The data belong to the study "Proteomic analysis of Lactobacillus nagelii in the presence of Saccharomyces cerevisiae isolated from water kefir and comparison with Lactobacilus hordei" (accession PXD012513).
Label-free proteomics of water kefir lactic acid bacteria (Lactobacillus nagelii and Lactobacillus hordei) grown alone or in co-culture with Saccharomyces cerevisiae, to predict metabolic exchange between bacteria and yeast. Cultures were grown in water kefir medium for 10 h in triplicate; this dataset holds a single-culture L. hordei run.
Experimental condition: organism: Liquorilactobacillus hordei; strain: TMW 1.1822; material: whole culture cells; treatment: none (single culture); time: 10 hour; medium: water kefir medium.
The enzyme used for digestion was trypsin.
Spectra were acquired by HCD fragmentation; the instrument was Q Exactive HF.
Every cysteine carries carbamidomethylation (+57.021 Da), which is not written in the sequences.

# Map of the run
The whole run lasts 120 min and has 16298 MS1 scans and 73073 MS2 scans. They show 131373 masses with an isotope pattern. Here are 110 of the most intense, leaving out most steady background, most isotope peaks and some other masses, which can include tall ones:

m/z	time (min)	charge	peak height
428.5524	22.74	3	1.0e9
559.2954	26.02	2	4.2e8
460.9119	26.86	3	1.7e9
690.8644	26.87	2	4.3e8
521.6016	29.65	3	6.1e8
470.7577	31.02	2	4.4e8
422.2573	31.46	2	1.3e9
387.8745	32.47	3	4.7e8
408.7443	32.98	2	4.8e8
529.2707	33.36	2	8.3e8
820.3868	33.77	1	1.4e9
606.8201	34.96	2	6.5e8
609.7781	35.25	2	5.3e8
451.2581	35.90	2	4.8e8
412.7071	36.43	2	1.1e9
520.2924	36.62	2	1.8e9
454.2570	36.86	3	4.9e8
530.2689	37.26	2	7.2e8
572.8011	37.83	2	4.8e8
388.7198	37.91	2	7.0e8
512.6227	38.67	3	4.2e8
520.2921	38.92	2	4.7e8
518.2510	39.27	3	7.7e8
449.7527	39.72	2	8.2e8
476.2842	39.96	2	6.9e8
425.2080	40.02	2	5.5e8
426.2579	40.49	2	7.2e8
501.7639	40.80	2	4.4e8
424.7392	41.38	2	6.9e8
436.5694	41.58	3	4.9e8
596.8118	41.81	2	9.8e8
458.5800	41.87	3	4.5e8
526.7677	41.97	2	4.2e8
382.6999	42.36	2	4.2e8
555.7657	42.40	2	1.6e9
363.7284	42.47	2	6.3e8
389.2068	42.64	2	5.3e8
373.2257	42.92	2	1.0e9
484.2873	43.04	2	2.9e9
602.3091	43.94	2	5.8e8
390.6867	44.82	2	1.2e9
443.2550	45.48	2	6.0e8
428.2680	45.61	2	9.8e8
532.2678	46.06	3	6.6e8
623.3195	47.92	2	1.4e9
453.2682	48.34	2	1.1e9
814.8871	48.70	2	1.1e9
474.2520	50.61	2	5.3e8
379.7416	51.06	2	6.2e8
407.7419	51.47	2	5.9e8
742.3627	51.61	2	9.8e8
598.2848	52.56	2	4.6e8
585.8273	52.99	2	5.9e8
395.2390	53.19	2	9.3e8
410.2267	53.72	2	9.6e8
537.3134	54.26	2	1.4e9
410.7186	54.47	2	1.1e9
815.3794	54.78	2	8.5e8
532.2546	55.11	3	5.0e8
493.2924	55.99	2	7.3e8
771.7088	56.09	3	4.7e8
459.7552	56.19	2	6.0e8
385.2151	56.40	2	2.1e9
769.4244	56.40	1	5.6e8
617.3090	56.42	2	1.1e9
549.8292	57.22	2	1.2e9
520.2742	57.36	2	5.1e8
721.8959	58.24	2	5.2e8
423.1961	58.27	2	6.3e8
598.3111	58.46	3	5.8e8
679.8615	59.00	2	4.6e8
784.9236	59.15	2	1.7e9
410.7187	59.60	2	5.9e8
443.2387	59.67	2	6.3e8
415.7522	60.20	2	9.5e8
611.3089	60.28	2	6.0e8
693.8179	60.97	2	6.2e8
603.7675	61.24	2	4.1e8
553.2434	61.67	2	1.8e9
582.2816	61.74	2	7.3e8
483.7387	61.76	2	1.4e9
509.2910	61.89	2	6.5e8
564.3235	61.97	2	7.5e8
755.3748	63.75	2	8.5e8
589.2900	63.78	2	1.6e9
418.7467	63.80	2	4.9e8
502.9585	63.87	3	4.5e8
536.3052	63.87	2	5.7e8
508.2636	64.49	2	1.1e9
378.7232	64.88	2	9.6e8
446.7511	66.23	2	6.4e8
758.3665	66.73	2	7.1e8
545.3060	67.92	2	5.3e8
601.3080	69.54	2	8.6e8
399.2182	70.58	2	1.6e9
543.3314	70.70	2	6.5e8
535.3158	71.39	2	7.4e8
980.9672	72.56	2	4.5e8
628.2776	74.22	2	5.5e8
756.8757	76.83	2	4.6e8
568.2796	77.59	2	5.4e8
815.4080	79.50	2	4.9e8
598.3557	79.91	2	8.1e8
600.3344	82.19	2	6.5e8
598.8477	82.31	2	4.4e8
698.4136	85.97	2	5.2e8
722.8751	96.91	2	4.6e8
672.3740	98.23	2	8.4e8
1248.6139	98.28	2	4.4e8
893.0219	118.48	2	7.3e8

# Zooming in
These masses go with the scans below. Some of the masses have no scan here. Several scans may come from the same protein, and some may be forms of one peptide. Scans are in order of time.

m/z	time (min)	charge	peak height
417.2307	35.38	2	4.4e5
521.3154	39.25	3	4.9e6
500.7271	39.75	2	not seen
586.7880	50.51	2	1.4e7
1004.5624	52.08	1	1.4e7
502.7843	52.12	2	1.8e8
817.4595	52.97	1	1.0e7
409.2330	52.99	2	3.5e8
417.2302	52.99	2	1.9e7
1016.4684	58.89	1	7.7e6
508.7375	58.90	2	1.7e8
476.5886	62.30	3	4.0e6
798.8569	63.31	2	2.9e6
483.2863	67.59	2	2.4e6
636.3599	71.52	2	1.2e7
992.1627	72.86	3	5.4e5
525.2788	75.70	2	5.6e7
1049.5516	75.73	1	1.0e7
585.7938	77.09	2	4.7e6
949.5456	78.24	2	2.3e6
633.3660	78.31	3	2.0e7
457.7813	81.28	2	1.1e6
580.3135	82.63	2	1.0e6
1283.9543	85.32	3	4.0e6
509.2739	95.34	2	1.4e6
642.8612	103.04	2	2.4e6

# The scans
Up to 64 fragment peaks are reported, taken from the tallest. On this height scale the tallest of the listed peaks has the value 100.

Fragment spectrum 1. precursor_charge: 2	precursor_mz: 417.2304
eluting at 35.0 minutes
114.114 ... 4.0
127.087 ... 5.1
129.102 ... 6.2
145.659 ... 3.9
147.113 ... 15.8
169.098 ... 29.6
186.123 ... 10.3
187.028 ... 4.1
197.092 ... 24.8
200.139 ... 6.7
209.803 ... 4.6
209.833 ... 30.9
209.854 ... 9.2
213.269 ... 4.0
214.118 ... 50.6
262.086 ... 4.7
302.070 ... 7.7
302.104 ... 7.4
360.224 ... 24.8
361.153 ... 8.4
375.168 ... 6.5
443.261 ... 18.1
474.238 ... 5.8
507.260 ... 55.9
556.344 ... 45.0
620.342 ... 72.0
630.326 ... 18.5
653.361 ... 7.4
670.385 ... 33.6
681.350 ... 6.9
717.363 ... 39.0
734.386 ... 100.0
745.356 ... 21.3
Marked peaks: y1+ +K (147.113), y3+ +NV (360.224), y4+ +M[Oxidation] (507.260), y5+ +I (620.342), y6+ +N (734.386), b2+ +VN (214.118), b4+ +IM[Oxidation] (474.238), y1-H2O+ (129.102), y4-CH4SO+ (443.261), y5-CH4SO+ (556.344), y6-CH4SO+ (670.385), y6-NH3+ (717.363), b2-NH3+ (197.092), a2+ (186.123), int. M[Oxidation]N (262.086), int. M[Oxidation]NV (361.153), int. NIM[Oxidation] (375.168)
Possible peptides:
1) VNIM[Oxidation]NVK | 99%
Source protein: Large ribosomal subunit protein uL23 (rplW, A0A3Q8CL67, Liquorilactobacillus hordei)

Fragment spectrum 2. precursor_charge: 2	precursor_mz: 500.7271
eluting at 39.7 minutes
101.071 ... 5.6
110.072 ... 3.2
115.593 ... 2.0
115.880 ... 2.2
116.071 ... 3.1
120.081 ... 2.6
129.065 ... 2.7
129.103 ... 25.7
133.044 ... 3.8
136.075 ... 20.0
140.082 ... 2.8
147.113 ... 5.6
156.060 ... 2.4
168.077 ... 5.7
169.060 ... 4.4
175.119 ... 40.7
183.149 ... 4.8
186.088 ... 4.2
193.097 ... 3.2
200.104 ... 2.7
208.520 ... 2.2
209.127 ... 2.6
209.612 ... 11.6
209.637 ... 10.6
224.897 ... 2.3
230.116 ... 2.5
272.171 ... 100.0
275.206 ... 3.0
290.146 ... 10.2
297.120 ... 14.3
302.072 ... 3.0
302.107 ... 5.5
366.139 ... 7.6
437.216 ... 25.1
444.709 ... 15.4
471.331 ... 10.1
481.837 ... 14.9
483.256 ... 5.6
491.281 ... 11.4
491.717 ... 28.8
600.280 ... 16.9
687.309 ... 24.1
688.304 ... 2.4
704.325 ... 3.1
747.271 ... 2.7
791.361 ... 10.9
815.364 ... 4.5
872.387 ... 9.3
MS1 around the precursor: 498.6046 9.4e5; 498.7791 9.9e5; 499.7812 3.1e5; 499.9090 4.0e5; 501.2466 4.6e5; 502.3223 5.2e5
Marked peaks: y1+ +R (175.119), y2+ +D (290.146), y3+ +F (437.216), y4+ +Y (600.280), y5+ +S (687.309), y6+ +Q (815.364), y7+ +G (872.387), b2+ +QG (186.088), b2-H2O+ (168.077), b2-NH3+ (169.060), b3-NH3+ (297.120), a1+ (101.071), prec-H2O++ (491.717), imm(F) (120.081), imm(Y) (136.075)
Possible peptides:
1) QGQSYFDR | 99%
Source protein: Acetyltransferase (BSQ49_07785, A0A3S6QPX6, Liquorilactobacillus hordei)

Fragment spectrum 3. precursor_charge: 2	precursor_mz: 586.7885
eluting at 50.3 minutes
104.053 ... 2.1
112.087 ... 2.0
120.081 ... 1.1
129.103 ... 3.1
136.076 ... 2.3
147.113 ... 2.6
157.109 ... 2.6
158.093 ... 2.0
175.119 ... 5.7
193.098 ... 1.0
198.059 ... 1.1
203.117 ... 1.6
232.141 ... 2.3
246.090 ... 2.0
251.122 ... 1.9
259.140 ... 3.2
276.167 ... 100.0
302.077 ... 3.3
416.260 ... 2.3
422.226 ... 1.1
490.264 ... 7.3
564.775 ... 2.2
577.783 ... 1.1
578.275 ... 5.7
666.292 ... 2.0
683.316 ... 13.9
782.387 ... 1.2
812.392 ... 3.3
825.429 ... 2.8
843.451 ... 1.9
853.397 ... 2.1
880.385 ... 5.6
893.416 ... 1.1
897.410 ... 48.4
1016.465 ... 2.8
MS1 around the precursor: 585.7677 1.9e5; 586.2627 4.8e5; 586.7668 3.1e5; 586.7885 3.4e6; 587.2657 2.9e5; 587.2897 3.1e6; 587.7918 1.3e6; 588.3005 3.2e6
Marked peaks: y1+ +R (175.119), y2+ +T (276.167), y4+ +VD (490.264), y7+ +TFD (853.397), y8+ +Y (1016.465), b5+ (683.316), b6+ +V (782.387), b7+ +D (897.410), y1-H2O+ (157.109), y1-NH3+ (158.093), y2-NH3+ (259.140), b5-NH3+ (666.292), b7-NH3+ (880.385), prec-H2O++ (577.783), prec-NH3++ (578.275), imm(R-NH3) (112.087), imm(F) (120.081), imm(Y) (136.076)
Possible peptides:
1) RYTFDVDTR | 99%
Source protein: Large ribosomal subunit protein uL23 (rplW, A0A3Q8CL67, Liquorilactobacillus hordei)

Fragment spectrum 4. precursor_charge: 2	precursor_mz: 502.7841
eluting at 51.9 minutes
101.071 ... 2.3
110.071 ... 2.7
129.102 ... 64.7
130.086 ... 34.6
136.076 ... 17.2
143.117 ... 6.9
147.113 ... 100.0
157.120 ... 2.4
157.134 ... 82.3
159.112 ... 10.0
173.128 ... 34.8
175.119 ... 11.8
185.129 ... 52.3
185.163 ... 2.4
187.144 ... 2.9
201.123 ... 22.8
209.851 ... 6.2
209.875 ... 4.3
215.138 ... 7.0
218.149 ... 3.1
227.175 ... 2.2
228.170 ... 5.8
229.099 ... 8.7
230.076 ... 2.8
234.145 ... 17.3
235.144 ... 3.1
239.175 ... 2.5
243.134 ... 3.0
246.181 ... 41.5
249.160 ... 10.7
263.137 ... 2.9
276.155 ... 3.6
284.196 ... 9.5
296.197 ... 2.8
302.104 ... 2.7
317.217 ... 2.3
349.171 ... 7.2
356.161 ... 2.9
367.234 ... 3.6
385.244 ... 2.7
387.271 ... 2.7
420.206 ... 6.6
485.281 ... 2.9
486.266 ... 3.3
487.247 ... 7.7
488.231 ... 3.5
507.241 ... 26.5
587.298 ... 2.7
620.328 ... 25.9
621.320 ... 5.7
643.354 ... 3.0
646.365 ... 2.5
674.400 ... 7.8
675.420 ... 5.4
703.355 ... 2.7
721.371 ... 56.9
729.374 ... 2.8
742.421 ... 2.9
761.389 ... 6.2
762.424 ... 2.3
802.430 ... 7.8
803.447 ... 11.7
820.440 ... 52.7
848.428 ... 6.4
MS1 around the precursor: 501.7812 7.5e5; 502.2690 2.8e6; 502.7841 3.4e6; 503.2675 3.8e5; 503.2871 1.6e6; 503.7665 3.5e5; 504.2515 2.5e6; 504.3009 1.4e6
Marked peaks: y1+ +K (147.113), y2+ +S (234.145), y3+ +D (349.171), y4+ +A (420.206), y5+ +S (507.241), y6+ +L (620.328), y7+ +T (721.371), y8+ +V (820.440), b2+ +AI (185.129), b3+ +V (284.196), b4+ +T (385.244), y1-H2O+ (129.102), y1-NH3+ (130.086), y7-H2O+ (703.355), y8-H2O+ (802.430), b4-H2O+ (367.234), a2+ (157.134), int. VT-CO (173.128), int. TL-CO (187.144), int. VT (201.123), int. TL (215.138)
Possible peptides:
1) AIVTLSADSK | 99%
Source protein: Large ribosomal subunit protein uL23 (rplW, A0A3Q8CL67, Liquorilactobacillus hordei)

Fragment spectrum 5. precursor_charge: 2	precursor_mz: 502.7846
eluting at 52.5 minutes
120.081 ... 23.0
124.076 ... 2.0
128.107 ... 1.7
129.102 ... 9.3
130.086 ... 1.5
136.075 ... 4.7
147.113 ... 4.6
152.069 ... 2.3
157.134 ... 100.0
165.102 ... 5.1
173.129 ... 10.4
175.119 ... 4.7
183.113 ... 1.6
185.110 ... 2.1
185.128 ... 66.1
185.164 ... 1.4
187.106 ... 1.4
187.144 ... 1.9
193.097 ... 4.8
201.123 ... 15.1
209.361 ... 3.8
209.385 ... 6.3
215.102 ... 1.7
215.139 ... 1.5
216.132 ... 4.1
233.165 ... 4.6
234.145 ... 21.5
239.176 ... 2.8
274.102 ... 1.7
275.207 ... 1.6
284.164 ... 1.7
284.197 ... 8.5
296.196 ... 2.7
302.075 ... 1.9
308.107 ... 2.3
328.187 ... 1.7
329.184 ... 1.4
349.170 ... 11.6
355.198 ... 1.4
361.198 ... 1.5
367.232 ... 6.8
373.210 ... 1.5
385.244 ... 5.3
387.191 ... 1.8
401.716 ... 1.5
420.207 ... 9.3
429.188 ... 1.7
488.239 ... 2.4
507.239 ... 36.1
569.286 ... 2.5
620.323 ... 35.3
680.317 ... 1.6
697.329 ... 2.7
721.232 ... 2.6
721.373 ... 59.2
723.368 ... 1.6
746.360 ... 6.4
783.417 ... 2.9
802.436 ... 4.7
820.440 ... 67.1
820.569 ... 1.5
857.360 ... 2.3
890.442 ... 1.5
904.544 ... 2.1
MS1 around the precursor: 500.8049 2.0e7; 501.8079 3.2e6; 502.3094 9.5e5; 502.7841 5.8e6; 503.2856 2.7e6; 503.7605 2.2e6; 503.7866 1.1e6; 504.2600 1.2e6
Same precursor as scan 4. The peaks in common include scan 4's y1+, y2+, y3+, y4+, y5+, y6+, y7+ and y8+.
Marked peaks: y1+ +K (147.113), y2+ +S (234.145), y3+ +D (349.170), y4+ +A (420.207), y5+ +S (507.239), y6+ +L (620.323), y7+ +T (721.373), y8+ +V (820.440), b2+ +AI (185.128), b3+ +V (284.197), b4+ +T (385.244), y1-H2O+ (129.102), y1-NH3+ (130.086), y2-H2O+ (216.132), y8-H2O+ (802.436), y8-H2O++ (401.716), b4-H2O+ (367.232), a2+ (157.134), int. VT-CO (173.129), int. VT-H2O (183.113), int. TL-CO (187.144), int. VT (201.123), int. TL (215.139), int. SAD (274.102), int. TLSA (373.210)
Possible peptides:
1) AIVTLSADSK | 99%
Source protein: Large ribosomal subunit protein uL23 (rplW, A0A3Q8CL67, Liquorilactobacillus hordei)

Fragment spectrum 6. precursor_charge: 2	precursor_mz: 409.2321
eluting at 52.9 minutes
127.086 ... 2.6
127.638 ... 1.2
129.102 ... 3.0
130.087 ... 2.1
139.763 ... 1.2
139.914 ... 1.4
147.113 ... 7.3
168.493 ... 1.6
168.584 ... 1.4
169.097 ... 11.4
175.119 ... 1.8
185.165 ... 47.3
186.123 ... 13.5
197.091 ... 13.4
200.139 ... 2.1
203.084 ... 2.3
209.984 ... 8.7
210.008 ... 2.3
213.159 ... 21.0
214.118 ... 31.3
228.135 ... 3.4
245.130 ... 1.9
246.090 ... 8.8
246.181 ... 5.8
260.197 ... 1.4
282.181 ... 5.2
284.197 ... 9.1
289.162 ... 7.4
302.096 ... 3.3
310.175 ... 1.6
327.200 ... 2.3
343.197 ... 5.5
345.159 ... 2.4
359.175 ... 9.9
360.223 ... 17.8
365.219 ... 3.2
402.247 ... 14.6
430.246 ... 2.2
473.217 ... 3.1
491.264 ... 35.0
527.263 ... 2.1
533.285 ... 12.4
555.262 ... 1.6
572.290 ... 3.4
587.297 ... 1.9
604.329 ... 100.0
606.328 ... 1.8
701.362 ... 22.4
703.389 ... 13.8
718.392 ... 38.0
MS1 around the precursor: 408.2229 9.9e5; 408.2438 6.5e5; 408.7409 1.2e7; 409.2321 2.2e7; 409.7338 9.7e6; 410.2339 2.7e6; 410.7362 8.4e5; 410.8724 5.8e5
Against scan 1, this peptide measures about 16.00 Da lighter. Recurring here: that scan's b2+, y1+ and y3+. Shifted by that mass: that scan's y4+ to 491.264, y6+ to 718.392.
Marked peaks: y1+ +K (147.113), y2+ +V (246.181), y3+ +N (360.223), y4+ +M (491.264), y6+ +NI (718.392), b2+ +VN (214.118), b3+ +I (327.200), b5+ +MN (572.290), y1-H2O+ (129.102), y1-NH3+ (130.087), y3-NH3+ (343.197), y6-NH3+ (701.362), b2-NH3+ (197.091), b3-NH3+ (310.175), b5-NH3+ (555.262), a2+ (186.123), int. MNV (345.159), int. NIM (359.175), int. NIMN (473.217)
Possible peptides:
1) VNIMNVK | 99%
Source protein: Large ribosomal subunit protein uL23 (rplW, A0A3Q8CL67, Liquorilactobacillus hordei)
Probably mixed in: IVAMIGGR, charge 2, m/z 408.74; its peaks: y1+ (175.119), b2+ (213.159), b3+ (284.197), y3+ (289.162), y4+ (402.247), y5+ (533.285), y7+ (703.389)

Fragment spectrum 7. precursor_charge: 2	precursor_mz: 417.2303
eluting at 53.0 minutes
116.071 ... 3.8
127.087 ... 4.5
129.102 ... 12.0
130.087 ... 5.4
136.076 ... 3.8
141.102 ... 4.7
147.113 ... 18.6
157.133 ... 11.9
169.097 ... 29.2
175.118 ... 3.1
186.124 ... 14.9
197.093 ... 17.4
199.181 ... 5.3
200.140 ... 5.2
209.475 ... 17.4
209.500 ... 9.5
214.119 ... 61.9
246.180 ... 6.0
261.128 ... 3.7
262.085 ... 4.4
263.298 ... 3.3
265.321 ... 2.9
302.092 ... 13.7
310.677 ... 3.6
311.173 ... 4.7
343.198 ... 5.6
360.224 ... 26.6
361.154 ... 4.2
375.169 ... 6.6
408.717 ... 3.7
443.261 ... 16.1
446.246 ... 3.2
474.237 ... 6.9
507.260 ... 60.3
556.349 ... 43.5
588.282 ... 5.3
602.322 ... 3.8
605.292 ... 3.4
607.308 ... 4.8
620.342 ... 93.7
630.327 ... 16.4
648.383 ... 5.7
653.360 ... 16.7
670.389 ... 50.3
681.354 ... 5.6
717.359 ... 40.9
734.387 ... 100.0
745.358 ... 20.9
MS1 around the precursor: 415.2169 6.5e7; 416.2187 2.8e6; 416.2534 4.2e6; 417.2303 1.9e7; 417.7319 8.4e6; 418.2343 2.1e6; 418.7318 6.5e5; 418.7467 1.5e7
Same precursor as scan 1, but 18 min later. Shared peaks include that scan's b2+, b4+, y1+, y3+, y4+, y5+ and y6+.
Marked peaks: y1+ +K (147.113), y2+ +V (246.180), y3+ +N (360.224), y4+ +M[Oxidation] (507.260), y5+ +I (620.342), y5++ (310.677), y6+ +N (734.387), b2+ +VN (214.119), b4+ +IM[Oxidation] (474.237), b5+ +N (588.282), y1-H2O+ (129.102), y1-NH3+ (130.087), y3-NH3+ (343.198), y4-CH4SO+ (443.261), y5-CH4SO+ (556.349), y6-CH4SO+ (670.389), y6-NH3+ (717.359), b2-NH3+ (197.093), a2+ (186.124), a4+ (446.246), prec-NH3++ (408.717), int. IM[Oxidation] (261.128), int. M[Oxidation]N (262.085), int. M[Oxidation]NV (361.154), int. NIM[Oxidation] (375.169)
Possible peptides:
1) VNIM[Oxidation]NVK | 99%
Source protein: Large ribosomal subunit protein uL23 (rplW, A0A3Q8CL67, Liquorilactobacillus hordei)

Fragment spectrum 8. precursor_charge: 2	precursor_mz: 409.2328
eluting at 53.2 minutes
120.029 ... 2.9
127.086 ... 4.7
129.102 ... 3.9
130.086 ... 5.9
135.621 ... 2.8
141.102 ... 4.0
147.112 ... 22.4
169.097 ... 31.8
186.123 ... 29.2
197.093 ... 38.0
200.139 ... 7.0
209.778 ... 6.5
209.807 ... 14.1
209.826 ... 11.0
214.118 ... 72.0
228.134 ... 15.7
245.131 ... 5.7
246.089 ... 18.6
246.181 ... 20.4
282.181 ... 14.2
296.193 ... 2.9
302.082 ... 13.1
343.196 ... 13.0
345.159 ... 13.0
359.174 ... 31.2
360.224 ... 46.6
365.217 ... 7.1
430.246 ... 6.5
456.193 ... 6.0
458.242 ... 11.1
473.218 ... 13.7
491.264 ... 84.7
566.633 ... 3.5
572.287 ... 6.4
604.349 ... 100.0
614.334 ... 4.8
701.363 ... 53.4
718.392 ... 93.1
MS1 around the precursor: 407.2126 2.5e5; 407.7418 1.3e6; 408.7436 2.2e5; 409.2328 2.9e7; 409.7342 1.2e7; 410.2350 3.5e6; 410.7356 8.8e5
Same precursor as scan 6 and at about the same time. Shared peaks include scan 6's b2+, b5+, y1+, y2+, y3+, y4+ and y6+.
Marked peaks: y1+ +K (147.112), y2+ +V (246.181), y3+ +N (360.224), y4+ +M (491.264), y5+ +I (604.349), y6+ +N (718.392), b2+ +VN (214.118), b4+ +IM (458.242), b5+ +N (572.287), y1-H2O+ (129.102), y1-NH3+ (130.086), y3-NH3+ (343.196), y6-NH3+ (701.363), b2-NH3+ (197.093), a2+ (186.123), a4+ (430.246), int. NI-CO (200.139), int. NI (228.134), int. IM (245.131), int. MN (246.089), int. MNV (345.159), int. NIM (359.174), int. NIMN (473.218)
Possible peptides:
1) VNIMNVK | 99%
Source protein: Large ribosomal subunit protein uL23 (rplW, A0A3Q8CL67, Liquorilactobacillus hordei)

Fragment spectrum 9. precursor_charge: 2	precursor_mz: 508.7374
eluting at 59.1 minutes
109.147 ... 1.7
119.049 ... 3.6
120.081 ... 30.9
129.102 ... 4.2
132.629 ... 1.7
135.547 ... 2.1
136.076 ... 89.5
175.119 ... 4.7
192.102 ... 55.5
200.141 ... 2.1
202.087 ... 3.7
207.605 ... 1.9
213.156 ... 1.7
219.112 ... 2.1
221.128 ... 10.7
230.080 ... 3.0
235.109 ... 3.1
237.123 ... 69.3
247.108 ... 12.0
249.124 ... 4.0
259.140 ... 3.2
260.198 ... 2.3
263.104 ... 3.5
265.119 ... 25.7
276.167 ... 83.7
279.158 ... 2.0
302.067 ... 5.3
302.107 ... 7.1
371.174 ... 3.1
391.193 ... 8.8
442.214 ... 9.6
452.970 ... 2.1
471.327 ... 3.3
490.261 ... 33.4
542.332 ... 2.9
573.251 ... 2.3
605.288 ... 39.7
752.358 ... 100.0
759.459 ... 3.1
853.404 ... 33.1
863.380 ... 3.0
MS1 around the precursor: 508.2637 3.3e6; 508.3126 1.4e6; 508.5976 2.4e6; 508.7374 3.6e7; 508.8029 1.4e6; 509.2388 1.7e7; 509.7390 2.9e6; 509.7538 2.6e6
Compared with scan 3, this peptide measures about 156.10 Da lighter. The peaks in common include that scan's y1+, y2+, y4+ and y7+.
Marked peaks: y1+ +R (175.119), y2+ +T (276.167), y3+ +D (391.193), y4+ +V (490.261), y5+ +D (605.288), y6+ +F (752.358), y7+ +T (853.404), b2+ +YT (265.119), y2-NH3+ (259.140), b2-H2O+ (247.108), a2+ (237.123), int. TF-CO (221.128), int. FD-CO (235.109), int. TF (249.124), int. FD (263.104), imm(F) (120.081), imm(Y) (136.076)
Possible peptides:
1) YTFDVDTR | 99%
Source protein: Large ribosomal subunit protein uL23 (rplW, A0A3Q8CL67, Liquorilactobacillus hordei)

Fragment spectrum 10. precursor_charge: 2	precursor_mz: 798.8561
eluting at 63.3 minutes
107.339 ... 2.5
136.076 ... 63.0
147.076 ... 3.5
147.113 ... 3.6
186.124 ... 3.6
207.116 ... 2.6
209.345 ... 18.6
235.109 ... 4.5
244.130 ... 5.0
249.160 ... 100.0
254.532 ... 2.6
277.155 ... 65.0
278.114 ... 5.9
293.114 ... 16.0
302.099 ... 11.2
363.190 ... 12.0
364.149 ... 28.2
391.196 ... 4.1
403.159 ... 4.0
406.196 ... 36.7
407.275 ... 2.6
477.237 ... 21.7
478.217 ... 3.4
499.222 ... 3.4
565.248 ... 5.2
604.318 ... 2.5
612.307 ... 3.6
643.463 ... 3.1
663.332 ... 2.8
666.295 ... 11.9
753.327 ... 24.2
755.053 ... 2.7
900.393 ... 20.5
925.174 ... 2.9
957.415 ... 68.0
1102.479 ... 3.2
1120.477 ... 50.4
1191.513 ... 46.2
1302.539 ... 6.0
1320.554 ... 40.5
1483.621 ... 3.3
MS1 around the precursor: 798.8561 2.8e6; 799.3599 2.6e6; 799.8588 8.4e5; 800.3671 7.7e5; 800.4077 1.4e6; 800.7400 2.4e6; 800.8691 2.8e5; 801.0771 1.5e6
Marked peaks: y1+ +K (147.113), y3+ +SE (363.190), y4+ +D (478.217), y5+ +S (565.248), y6+ +T (666.295), y7+ +S (753.327), y8+ +F (900.393), y9+ +G (957.415), y10+ +Y (1120.477), y11+ +A (1191.513), y12+ +E (1320.554), y13+ +Y (1483.621), b2+ +IY (277.155), b3+ +E (406.196), b4+ +A (477.237), y10-H2O+ (1102.479), y12-H2O+ (1302.539), a2+ (249.160), int. AY (235.109), int. YE (293.114), int. YEA (364.149), imm(Y) (136.076)
Possible peptides:
1) IYEAYGFSTSDSEK | 99%
Source protein: Malate dehydrogenase (BSQ49_09435, A0A3S6QQQ6, Liquorilactobacillus hordei)

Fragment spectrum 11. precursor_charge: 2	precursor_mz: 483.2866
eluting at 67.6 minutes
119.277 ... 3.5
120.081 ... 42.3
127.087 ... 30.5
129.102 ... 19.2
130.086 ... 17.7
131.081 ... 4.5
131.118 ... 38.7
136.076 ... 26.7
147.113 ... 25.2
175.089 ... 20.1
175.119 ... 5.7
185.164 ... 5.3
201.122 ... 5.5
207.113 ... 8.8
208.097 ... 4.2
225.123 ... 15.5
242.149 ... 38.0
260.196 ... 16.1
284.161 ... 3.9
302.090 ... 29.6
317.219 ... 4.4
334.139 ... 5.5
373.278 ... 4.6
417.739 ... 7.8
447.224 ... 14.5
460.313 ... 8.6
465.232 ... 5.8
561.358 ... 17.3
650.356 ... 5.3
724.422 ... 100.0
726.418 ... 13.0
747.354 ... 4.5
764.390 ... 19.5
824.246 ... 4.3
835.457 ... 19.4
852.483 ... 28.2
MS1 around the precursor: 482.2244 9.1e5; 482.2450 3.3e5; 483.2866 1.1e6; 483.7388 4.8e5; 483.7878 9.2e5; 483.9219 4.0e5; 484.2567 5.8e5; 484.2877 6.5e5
Marked peaks: y1+ +K (147.113), y2+ +I (260.196), y3+ +L (373.278), y4+ +S (460.313), y5+ +T (561.358), y6+ +Y (724.422), y7+ +Q (852.483), b2+ +IQ (242.149), y1-H2O+ (129.102), y1-NH3+ (130.086), y7-NH3+ (835.457), y7-H2O++ (417.739), b2-NH3+ (225.123), int. SL (201.122), int. YTSL (465.232), imm(Y) (136.076)
Possible peptides:
1) IQYTSLIK | 99%
Source protein: Uncharacterized protein (BSQ49_09830, A0A3S6QW45, Liquorilactobacillus hordei)

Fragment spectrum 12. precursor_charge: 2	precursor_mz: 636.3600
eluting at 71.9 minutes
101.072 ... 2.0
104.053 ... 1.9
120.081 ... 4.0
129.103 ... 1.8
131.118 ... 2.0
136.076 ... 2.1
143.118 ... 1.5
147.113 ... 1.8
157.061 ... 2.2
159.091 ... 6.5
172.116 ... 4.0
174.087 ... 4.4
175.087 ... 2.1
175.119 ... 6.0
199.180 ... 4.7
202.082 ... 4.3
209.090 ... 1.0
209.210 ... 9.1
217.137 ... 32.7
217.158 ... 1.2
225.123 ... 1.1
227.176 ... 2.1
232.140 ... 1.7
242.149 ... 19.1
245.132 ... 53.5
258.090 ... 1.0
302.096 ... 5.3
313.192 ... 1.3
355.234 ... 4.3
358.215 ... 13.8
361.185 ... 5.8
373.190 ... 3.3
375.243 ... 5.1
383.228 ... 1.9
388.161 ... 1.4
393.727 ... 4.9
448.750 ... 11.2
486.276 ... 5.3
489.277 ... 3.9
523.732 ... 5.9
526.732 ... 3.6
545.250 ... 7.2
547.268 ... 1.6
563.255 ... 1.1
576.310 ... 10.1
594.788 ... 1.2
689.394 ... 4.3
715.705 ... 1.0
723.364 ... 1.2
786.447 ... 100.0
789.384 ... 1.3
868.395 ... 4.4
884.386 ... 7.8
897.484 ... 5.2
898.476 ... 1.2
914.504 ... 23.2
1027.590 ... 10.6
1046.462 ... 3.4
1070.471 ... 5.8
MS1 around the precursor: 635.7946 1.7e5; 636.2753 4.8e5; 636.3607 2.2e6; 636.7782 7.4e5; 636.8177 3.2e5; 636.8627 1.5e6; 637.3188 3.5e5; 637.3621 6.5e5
Marked peaks: none made
Possible peptides: no confident match

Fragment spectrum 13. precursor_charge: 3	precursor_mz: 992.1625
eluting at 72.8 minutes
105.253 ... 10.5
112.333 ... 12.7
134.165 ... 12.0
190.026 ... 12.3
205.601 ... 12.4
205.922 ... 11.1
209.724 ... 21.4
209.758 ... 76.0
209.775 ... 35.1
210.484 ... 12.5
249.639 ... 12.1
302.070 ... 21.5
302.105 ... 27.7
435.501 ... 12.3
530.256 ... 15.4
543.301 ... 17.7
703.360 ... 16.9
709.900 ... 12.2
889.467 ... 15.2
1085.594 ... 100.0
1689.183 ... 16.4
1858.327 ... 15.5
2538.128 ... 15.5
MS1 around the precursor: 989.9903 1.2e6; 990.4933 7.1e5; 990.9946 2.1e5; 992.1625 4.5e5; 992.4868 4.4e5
Marked peaks: none made
Possible peptides: no reliable match

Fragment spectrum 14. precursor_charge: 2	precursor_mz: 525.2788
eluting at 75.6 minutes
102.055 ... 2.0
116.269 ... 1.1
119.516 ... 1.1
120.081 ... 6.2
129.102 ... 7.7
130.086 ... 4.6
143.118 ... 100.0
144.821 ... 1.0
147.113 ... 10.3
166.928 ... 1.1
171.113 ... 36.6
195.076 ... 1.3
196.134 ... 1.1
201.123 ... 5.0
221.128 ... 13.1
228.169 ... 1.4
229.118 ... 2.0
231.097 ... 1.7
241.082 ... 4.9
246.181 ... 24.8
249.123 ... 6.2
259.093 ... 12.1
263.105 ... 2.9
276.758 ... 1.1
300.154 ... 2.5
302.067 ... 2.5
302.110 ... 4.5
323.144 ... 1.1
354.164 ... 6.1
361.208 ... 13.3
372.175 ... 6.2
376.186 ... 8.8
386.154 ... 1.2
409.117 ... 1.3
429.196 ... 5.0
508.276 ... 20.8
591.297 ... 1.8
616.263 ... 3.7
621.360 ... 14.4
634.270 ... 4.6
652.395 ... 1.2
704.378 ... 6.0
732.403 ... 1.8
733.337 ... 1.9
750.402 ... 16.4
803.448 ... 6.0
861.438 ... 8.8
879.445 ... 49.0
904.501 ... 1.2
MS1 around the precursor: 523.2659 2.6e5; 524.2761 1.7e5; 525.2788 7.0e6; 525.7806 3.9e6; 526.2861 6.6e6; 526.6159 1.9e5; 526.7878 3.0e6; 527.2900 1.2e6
Marked peaks: y1+ +K (147.113), y2+ +V (246.181), y3+ +D (361.208), y4+ +F (508.276), y5+ +I (621.360), y6+ +E (750.402), y7+ +E (879.445), b2+ +AV (171.113), b3+ +E (300.154), b4+ +E (429.196), y1-H2O+ (129.102), y1-NH3+ (130.086), y2-H2O+ (228.169), y7-H2O+ (861.438), a2+ (143.118), int. VE-CO (201.123), int. VE (229.118), int. EE-CO (231.097), int. EE-H2O (241.082), int. EE (259.093), int. FD (263.105), int. EEI-H2O (354.164), int. EEI (372.175), int. IFD (376.186), imm(E) (102.055), imm(F) (120.081)
Possible peptides:
1) AVEEIFDVK | 99%
Source protein: Large ribosomal subunit protein uL23 (rplW, A0A3Q8CL67, Liquorilactobacillus hordei)

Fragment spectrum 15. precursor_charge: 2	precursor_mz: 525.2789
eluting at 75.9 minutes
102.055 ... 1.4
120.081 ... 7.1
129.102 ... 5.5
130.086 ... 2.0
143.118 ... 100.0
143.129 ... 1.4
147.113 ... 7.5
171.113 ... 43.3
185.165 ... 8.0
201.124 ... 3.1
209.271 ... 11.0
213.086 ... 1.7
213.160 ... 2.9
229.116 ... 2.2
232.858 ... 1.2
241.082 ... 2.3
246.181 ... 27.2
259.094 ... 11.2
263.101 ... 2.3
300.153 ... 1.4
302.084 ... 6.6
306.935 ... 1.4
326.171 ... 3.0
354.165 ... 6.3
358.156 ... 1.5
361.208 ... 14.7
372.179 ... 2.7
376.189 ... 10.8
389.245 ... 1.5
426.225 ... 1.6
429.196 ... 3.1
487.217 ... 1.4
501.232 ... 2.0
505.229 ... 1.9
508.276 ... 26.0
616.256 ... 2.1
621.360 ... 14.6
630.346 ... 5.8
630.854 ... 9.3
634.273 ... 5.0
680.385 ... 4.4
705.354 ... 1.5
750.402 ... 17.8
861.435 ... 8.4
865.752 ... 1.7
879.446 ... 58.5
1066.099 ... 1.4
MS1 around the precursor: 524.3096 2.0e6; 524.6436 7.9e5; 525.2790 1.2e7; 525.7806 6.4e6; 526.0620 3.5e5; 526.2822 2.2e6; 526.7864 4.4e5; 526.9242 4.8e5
The same precursor as scan 14 and at about the same time. The peaks in common include scan 14's b4+, y1+, y2+, y3+, y4+, y5+, y6+ and y7+.
Marked peaks: y1+ +K (147.113), y2+ +V (246.181), y3+ +D (361.208), y4+ +F (508.276), y5+ +I (621.360), y6+ +E (750.402), y7+ +E (879.446), b2+ +AV (171.113), b3+ +E (300.153), b4+ +E (429.196), y1-H2O+ (129.102), y1-NH3+ (130.086), y7-H2O+ (861.435), a2+ (143.118), int. VE-CO (201.124), int. VE (229.116), int. EE-H2O (241.082), int. EE (259.094), int. FD (263.101), int. EEI-H2O (354.165), int. EEI (372.179), int. IFD (376.189), int. EIFD (505.229), imm(E) (102.055), imm(F) (120.081)
Possible peptides:
1) AVEEIFDVK | 99%
Source protein: Large ribosomal subunit protein uL23 (rplW, A0A3Q8CL67, Liquorilactobacillus hordei)

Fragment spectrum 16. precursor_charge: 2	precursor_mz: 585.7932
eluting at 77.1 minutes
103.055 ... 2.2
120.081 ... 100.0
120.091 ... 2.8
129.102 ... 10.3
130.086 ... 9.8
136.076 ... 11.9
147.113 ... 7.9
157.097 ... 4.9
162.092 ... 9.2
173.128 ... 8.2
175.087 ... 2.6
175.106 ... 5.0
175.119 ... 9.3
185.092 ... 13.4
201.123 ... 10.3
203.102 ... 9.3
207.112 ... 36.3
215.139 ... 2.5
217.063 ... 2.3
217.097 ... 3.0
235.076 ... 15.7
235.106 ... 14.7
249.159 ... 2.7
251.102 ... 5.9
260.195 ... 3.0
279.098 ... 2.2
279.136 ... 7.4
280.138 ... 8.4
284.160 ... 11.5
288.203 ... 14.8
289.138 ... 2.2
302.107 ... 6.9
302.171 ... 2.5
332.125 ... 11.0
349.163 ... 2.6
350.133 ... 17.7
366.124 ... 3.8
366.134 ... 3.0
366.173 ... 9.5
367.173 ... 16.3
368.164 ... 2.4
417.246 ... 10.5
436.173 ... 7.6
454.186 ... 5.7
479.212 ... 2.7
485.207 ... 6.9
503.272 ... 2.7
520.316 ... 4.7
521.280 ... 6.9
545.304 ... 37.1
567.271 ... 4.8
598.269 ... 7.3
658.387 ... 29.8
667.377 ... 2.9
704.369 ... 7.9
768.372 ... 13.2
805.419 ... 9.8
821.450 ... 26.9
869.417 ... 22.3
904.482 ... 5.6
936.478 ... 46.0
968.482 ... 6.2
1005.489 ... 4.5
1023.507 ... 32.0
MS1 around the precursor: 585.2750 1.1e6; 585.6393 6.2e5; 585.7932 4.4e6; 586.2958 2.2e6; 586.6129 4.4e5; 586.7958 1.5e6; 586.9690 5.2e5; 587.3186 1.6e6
Marked peaks: y1+ +R (175.119), y2+ +I (288.203), y3+ +E (417.246), y4+ +Q (545.304), y5+ +L (658.387), y6+ +Y (821.450), y7+ +D (936.478), y8+ +S (1023.507), b2+ +FS (235.106), b3+ +D (350.133), b2-H2O+ (217.097), b3-H2O+ (332.125), a2+ (207.112), int. DY-CO (251.102), int. DY (279.098), int. SDYL (479.212), imm(F) (120.081), imm(Y) (136.076)
Possible peptides:
1) FSDYLQEIR | 99%
Source protein: Malate dehydrogenase (BSQ49_09435, A0A3S6QQQ6, Liquorilactobacillus hordei)

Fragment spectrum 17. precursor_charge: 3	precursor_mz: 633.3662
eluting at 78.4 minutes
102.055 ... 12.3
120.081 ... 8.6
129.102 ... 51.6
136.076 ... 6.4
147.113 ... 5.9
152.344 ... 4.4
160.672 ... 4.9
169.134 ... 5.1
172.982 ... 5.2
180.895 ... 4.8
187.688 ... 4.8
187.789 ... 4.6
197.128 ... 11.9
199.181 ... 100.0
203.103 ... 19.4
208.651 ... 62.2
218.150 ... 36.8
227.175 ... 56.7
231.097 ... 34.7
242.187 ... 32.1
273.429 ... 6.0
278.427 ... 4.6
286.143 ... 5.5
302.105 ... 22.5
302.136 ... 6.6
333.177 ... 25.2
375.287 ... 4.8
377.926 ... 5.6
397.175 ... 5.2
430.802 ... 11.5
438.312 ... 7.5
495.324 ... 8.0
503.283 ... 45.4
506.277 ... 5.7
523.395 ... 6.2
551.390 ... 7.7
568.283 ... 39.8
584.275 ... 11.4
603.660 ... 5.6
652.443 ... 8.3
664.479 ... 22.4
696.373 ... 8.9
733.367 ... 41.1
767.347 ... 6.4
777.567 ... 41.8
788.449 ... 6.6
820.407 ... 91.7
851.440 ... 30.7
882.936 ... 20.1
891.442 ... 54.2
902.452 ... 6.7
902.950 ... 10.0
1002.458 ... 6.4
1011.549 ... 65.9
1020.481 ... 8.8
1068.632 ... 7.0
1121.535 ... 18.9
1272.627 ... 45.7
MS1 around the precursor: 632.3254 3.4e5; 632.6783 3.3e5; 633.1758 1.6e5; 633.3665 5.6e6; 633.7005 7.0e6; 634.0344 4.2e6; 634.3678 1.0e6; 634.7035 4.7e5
Marked peaks: y1+ +K (147.113), y2+ +A (218.150), y3+ +D (333.177), y5+ +GL (503.283), y7+ +TE (733.367), y8+ +S (820.407), y9+ +A (891.442), y10+ +E (1020.481), y11+ +T (1121.535), b2+ +II (227.175), b6+ (664.479), b7+ +I (777.567), y1-H2O+ (129.102), b8-H2O++ (430.802), b9-H2O++ (495.324), a2+ (199.181), int. PV-CO (169.134), int. PV (197.128), int. TE-CO (203.103), int. TE (231.097), int. LK (242.187), int. TEA (302.136), imm(E) (102.055)
Possible peptides:
1) IILKPVITEASTEGLDAK | 99%
Source protein: Large ribosomal subunit protein uL23 (rplW, A0A3Q8CL67, Liquorilactobacillus hordei)

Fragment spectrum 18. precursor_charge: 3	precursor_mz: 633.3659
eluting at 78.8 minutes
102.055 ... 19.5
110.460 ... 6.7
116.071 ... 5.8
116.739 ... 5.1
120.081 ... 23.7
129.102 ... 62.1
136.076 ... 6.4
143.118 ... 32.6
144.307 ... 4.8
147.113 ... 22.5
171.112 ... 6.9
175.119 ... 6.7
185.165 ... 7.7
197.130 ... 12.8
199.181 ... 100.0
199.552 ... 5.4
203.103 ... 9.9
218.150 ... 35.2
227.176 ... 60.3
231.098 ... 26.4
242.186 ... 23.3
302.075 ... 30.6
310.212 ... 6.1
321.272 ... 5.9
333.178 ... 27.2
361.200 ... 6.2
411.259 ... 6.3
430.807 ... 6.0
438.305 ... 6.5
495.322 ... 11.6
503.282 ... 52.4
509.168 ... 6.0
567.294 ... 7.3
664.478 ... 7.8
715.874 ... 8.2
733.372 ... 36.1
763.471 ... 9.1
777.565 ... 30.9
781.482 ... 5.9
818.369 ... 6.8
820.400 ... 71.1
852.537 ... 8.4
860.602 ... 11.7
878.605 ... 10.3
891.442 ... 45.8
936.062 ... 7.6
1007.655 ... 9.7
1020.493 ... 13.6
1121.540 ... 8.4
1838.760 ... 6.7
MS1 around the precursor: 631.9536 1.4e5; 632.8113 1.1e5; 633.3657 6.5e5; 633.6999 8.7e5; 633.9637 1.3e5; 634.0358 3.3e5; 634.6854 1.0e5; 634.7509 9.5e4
Same precursor as scan 17 and at about the same time. Recurring here: scan 17's y2+, y3+, y5+, y7+, y8+, y9+, y10+ and y11+.
Marked peaks: y1+ +K (147.113), y2+ +A (218.150), y3+ +D (333.178), y5+ +GL (503.282), y7+ +TE (733.372), y8+ +S (820.400), y9+ +A (891.442), y10+ +E (1020.493), y11+ +T (1121.540), y14++ +PVI (715.874), b2+ +II (227.176), b6+ (664.478), b7+ +I (777.565), b8+ +T (878.605), b9+ +E (1007.655), y1-H2O+ (129.102), b8-H2O+ (860.602), b8-H2O++ (430.807), b9-H2O++ (495.322), a2+ (199.181), int. GL-CO (143.118), int. GL (171.112), int. PV (197.130), int. TE-CO (203.103), int. TE (231.098), int. LK (242.186), int. PVI (310.212), int. PVIT (411.259), int. LKPV (438.305), imm(E) (102.055)
Possible peptides:
1) IILKPVITEASTEGLDAK | 99%
Source protein: Large ribosomal subunit protein uL23 (rplW, A0A3Q8CL67, Liquorilactobacillus hordei)

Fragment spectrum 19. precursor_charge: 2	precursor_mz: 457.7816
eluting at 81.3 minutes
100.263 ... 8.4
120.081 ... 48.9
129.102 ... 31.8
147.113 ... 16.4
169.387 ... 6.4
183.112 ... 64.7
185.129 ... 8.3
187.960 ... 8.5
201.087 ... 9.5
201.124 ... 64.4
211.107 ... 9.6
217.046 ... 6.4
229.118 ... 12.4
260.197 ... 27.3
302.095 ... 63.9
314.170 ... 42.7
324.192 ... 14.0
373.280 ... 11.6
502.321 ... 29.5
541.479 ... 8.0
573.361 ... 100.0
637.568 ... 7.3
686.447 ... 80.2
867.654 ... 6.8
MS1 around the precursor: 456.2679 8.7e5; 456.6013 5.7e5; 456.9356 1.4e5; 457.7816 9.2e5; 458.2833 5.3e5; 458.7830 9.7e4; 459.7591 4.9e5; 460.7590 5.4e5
Marked peaks: y1+ +K (147.113), y2+ +L (260.197), y3+ +L (373.280), y4+ +E (502.321), y5+ +A (573.361), y6+ +I (686.447), b2+ +EV (229.118), y1-H2O+ (129.102), b2-H2O+ (211.107), b3-H2O+ (324.192), a2+ (201.124), int. IA (185.129), int. AE (201.087), int. IAE (314.170)
Possible peptides:
1) EVIAELLK | 99%
Source protein: Acetyltransferase (BSQ49_07785, A0A3S6QPX6, Liquorilactobacillus hordei)

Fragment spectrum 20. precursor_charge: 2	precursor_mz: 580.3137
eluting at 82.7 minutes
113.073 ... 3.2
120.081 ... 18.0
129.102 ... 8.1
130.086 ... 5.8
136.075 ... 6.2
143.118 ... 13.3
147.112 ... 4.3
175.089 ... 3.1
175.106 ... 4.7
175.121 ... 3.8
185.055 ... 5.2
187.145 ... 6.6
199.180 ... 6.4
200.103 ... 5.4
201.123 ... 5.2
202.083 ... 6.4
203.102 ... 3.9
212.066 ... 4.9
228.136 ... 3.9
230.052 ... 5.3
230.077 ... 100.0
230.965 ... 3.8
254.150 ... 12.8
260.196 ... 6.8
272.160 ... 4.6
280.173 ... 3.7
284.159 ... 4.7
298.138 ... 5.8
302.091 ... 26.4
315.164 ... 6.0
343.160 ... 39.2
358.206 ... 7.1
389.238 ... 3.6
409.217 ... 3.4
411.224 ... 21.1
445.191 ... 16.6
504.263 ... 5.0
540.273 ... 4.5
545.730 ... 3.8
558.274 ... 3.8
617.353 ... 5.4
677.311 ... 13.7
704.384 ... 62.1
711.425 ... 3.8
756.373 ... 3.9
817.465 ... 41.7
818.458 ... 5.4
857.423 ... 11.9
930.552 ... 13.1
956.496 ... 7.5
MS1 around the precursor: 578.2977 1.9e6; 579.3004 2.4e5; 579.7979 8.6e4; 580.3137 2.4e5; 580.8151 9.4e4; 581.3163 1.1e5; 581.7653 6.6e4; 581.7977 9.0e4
Marked peaks: y1+ +K (147.112), y2+ +I (260.196), y3+ +E (389.238), y4+ +D (504.263), y5+ +I (617.353), y6+ +S (704.384), y7+ +I (817.465), y8+ +L (930.552), b2+ +DN (230.077), b3+ +L (343.160), y1-H2O+ (129.102), y1-NH3+ (130.086), b2-H2O+ (212.066), a2+ (202.083), a3+ (315.164), int. IS (201.123), int. NL (228.136), int. SIDE (445.191)
Possible peptides:
1) DNLISIDEIK | 99%
Source protein: Uncharacterized protein (BSQ49_09830, A0A3S6QW45, Liquorilactobacillus hordei)

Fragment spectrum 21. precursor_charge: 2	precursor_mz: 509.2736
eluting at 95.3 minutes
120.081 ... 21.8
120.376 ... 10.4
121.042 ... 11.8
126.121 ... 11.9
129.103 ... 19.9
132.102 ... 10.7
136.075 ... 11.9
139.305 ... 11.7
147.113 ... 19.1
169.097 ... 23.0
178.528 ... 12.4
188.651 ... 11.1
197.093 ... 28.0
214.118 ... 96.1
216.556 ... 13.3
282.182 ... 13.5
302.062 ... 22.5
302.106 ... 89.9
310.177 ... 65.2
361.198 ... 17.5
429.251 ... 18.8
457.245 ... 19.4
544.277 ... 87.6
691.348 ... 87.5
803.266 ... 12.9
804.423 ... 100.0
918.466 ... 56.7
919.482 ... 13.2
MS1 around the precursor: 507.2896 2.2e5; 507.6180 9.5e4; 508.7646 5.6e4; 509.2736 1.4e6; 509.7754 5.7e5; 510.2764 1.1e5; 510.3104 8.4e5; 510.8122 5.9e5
Marked peaks: y1+ +K (147.113), y2+ +Y (310.177), y3+ +F (457.245), y4+ +S (544.277), y5+ +F (691.348), y6+ +L (804.423), y7+ +N (918.466), b2+ +VN (214.118), y1-H2O+ (129.103), b2-NH3+ (197.093), imm(F) (120.081), imm(Y) (136.075)
Possible peptides:
1) VNLFSFYK | 99%
Source protein: Acetyltransferase (BSQ49_07785, A0A3S6QPX6, Liquorilactobacillus hordei)

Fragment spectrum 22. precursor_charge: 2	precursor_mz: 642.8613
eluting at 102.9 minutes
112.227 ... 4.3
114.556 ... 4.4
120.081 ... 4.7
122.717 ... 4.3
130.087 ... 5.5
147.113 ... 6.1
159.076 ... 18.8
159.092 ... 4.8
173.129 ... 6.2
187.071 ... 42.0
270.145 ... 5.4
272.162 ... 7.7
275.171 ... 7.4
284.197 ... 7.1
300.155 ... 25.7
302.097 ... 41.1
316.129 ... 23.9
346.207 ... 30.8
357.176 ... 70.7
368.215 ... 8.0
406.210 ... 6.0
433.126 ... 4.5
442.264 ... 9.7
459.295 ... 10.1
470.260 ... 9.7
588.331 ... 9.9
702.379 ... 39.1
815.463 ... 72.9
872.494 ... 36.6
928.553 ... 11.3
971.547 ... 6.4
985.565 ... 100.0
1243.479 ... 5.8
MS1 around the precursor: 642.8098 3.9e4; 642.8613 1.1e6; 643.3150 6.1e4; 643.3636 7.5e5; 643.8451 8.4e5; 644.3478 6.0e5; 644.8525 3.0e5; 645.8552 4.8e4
Marked peaks: y1+ +K (147.113), y2+ +Q (275.171), y3+ +A (346.207), y4+ +L (459.295), y5+ +E (588.331), y6+ +N (702.379), y7+ +L (815.463), y8+ +I (928.553), y9+ +G (985.565), b2+ +DA (187.071), b3+ +I (300.155), b4+ +G (357.176), b5+ +I (470.260), y1-NH3+ (130.087), y4-NH3+ (442.264), a2+ (159.076), a3+ (272.162), int. IGI (284.197)
Possible peptides:
1) DAIGILNELAQK | 99%
Source protein: Acetyltransferase (BSQ49_07785, A0A3S6QPX6, Liquorilactobacillus hordei)

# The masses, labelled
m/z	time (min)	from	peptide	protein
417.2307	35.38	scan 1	VNIM[Oxidation]NVK	rplW
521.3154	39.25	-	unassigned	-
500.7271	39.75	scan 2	QGQSYFDR	Acetyltransferase (A0A3S6QPX6)
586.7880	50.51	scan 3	RYTFDVDTR	rplW
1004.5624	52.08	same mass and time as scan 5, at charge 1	AIVTLSADSK	rplW
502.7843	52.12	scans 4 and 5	AIVTLSADSK	rplW
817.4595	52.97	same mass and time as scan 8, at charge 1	VNIMNVK	rplW
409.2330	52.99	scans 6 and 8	VNIMNVK	rplW
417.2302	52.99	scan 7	VNIM[Oxidation]NVK	rplW
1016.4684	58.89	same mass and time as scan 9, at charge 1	YTFDVDTR	rplW
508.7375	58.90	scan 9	YTFDVDTR	rplW
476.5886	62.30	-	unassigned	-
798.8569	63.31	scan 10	IYEAYGFSTSDSEK	Malate dehydrogenase (A0A3S6QQQ6)
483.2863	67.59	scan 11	IQYTSLIK	Uncharacterized protein (A0A3S6QW45)
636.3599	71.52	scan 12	unassigned	-
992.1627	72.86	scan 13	unassigned	-
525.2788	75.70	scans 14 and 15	AVEEIFDVK	rplW
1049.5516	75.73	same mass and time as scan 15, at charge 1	AVEEIFDVK	rplW
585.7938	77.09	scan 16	FSDYLQEIR	Malate dehydrogenase (A0A3S6QQQ6)
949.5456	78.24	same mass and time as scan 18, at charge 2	IILKPVITEASTEGLDAK	rplW
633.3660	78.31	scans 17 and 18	IILKPVITEASTEGLDAK	rplW
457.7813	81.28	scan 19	EVIAELLK	Acetyltransferase (A0A3S6QPX6)
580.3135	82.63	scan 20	DNLISIDEIK	Uncharacterized protein (A0A3S6QW45)
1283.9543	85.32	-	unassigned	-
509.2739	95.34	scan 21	VNLFSFYK	Acetyltransferase (A0A3S6QPX6)
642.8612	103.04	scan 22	DAIGILNELAQK	Acetyltransferase (A0A3S6QPX6)

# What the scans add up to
- Scans 1, 3, 4, 5, 6, 7, 8, 9, 14, 15, 17 and 18: 6 peptides of Large ribosomal subunit protein uL23 (rplW, A0A3Q8CL67, Liquorilactobacillus hordei). These scans cover residues 6-32, 41-49, 53-59 and 78-87 of its 94 residues.
- Scans 2, 19, 21 and 22: 4 peptides of Acetyltransferase (BSQ49_07785, A0A3S6QPX6, Liquorilactobacillus hordei). These scans cover residues 67-74, 125-132, 367-374 and 516-527 of its 634 residues.
- Scans 10 and 16: 2 peptides of Malate dehydrogenase (BSQ49_09435, A0A3S6QQQ6, Liquorilactobacillus hordei). These scans cover residues 17-30 and 299-307 of its 362 residues.
- Scans 11 and 20: 2 peptides of Uncharacterized protein (BSQ49_09830, A0A3S6QW45, Liquorilactobacillus hordei). These scans cover residues 41-48 and 53-62 of its 195 residues.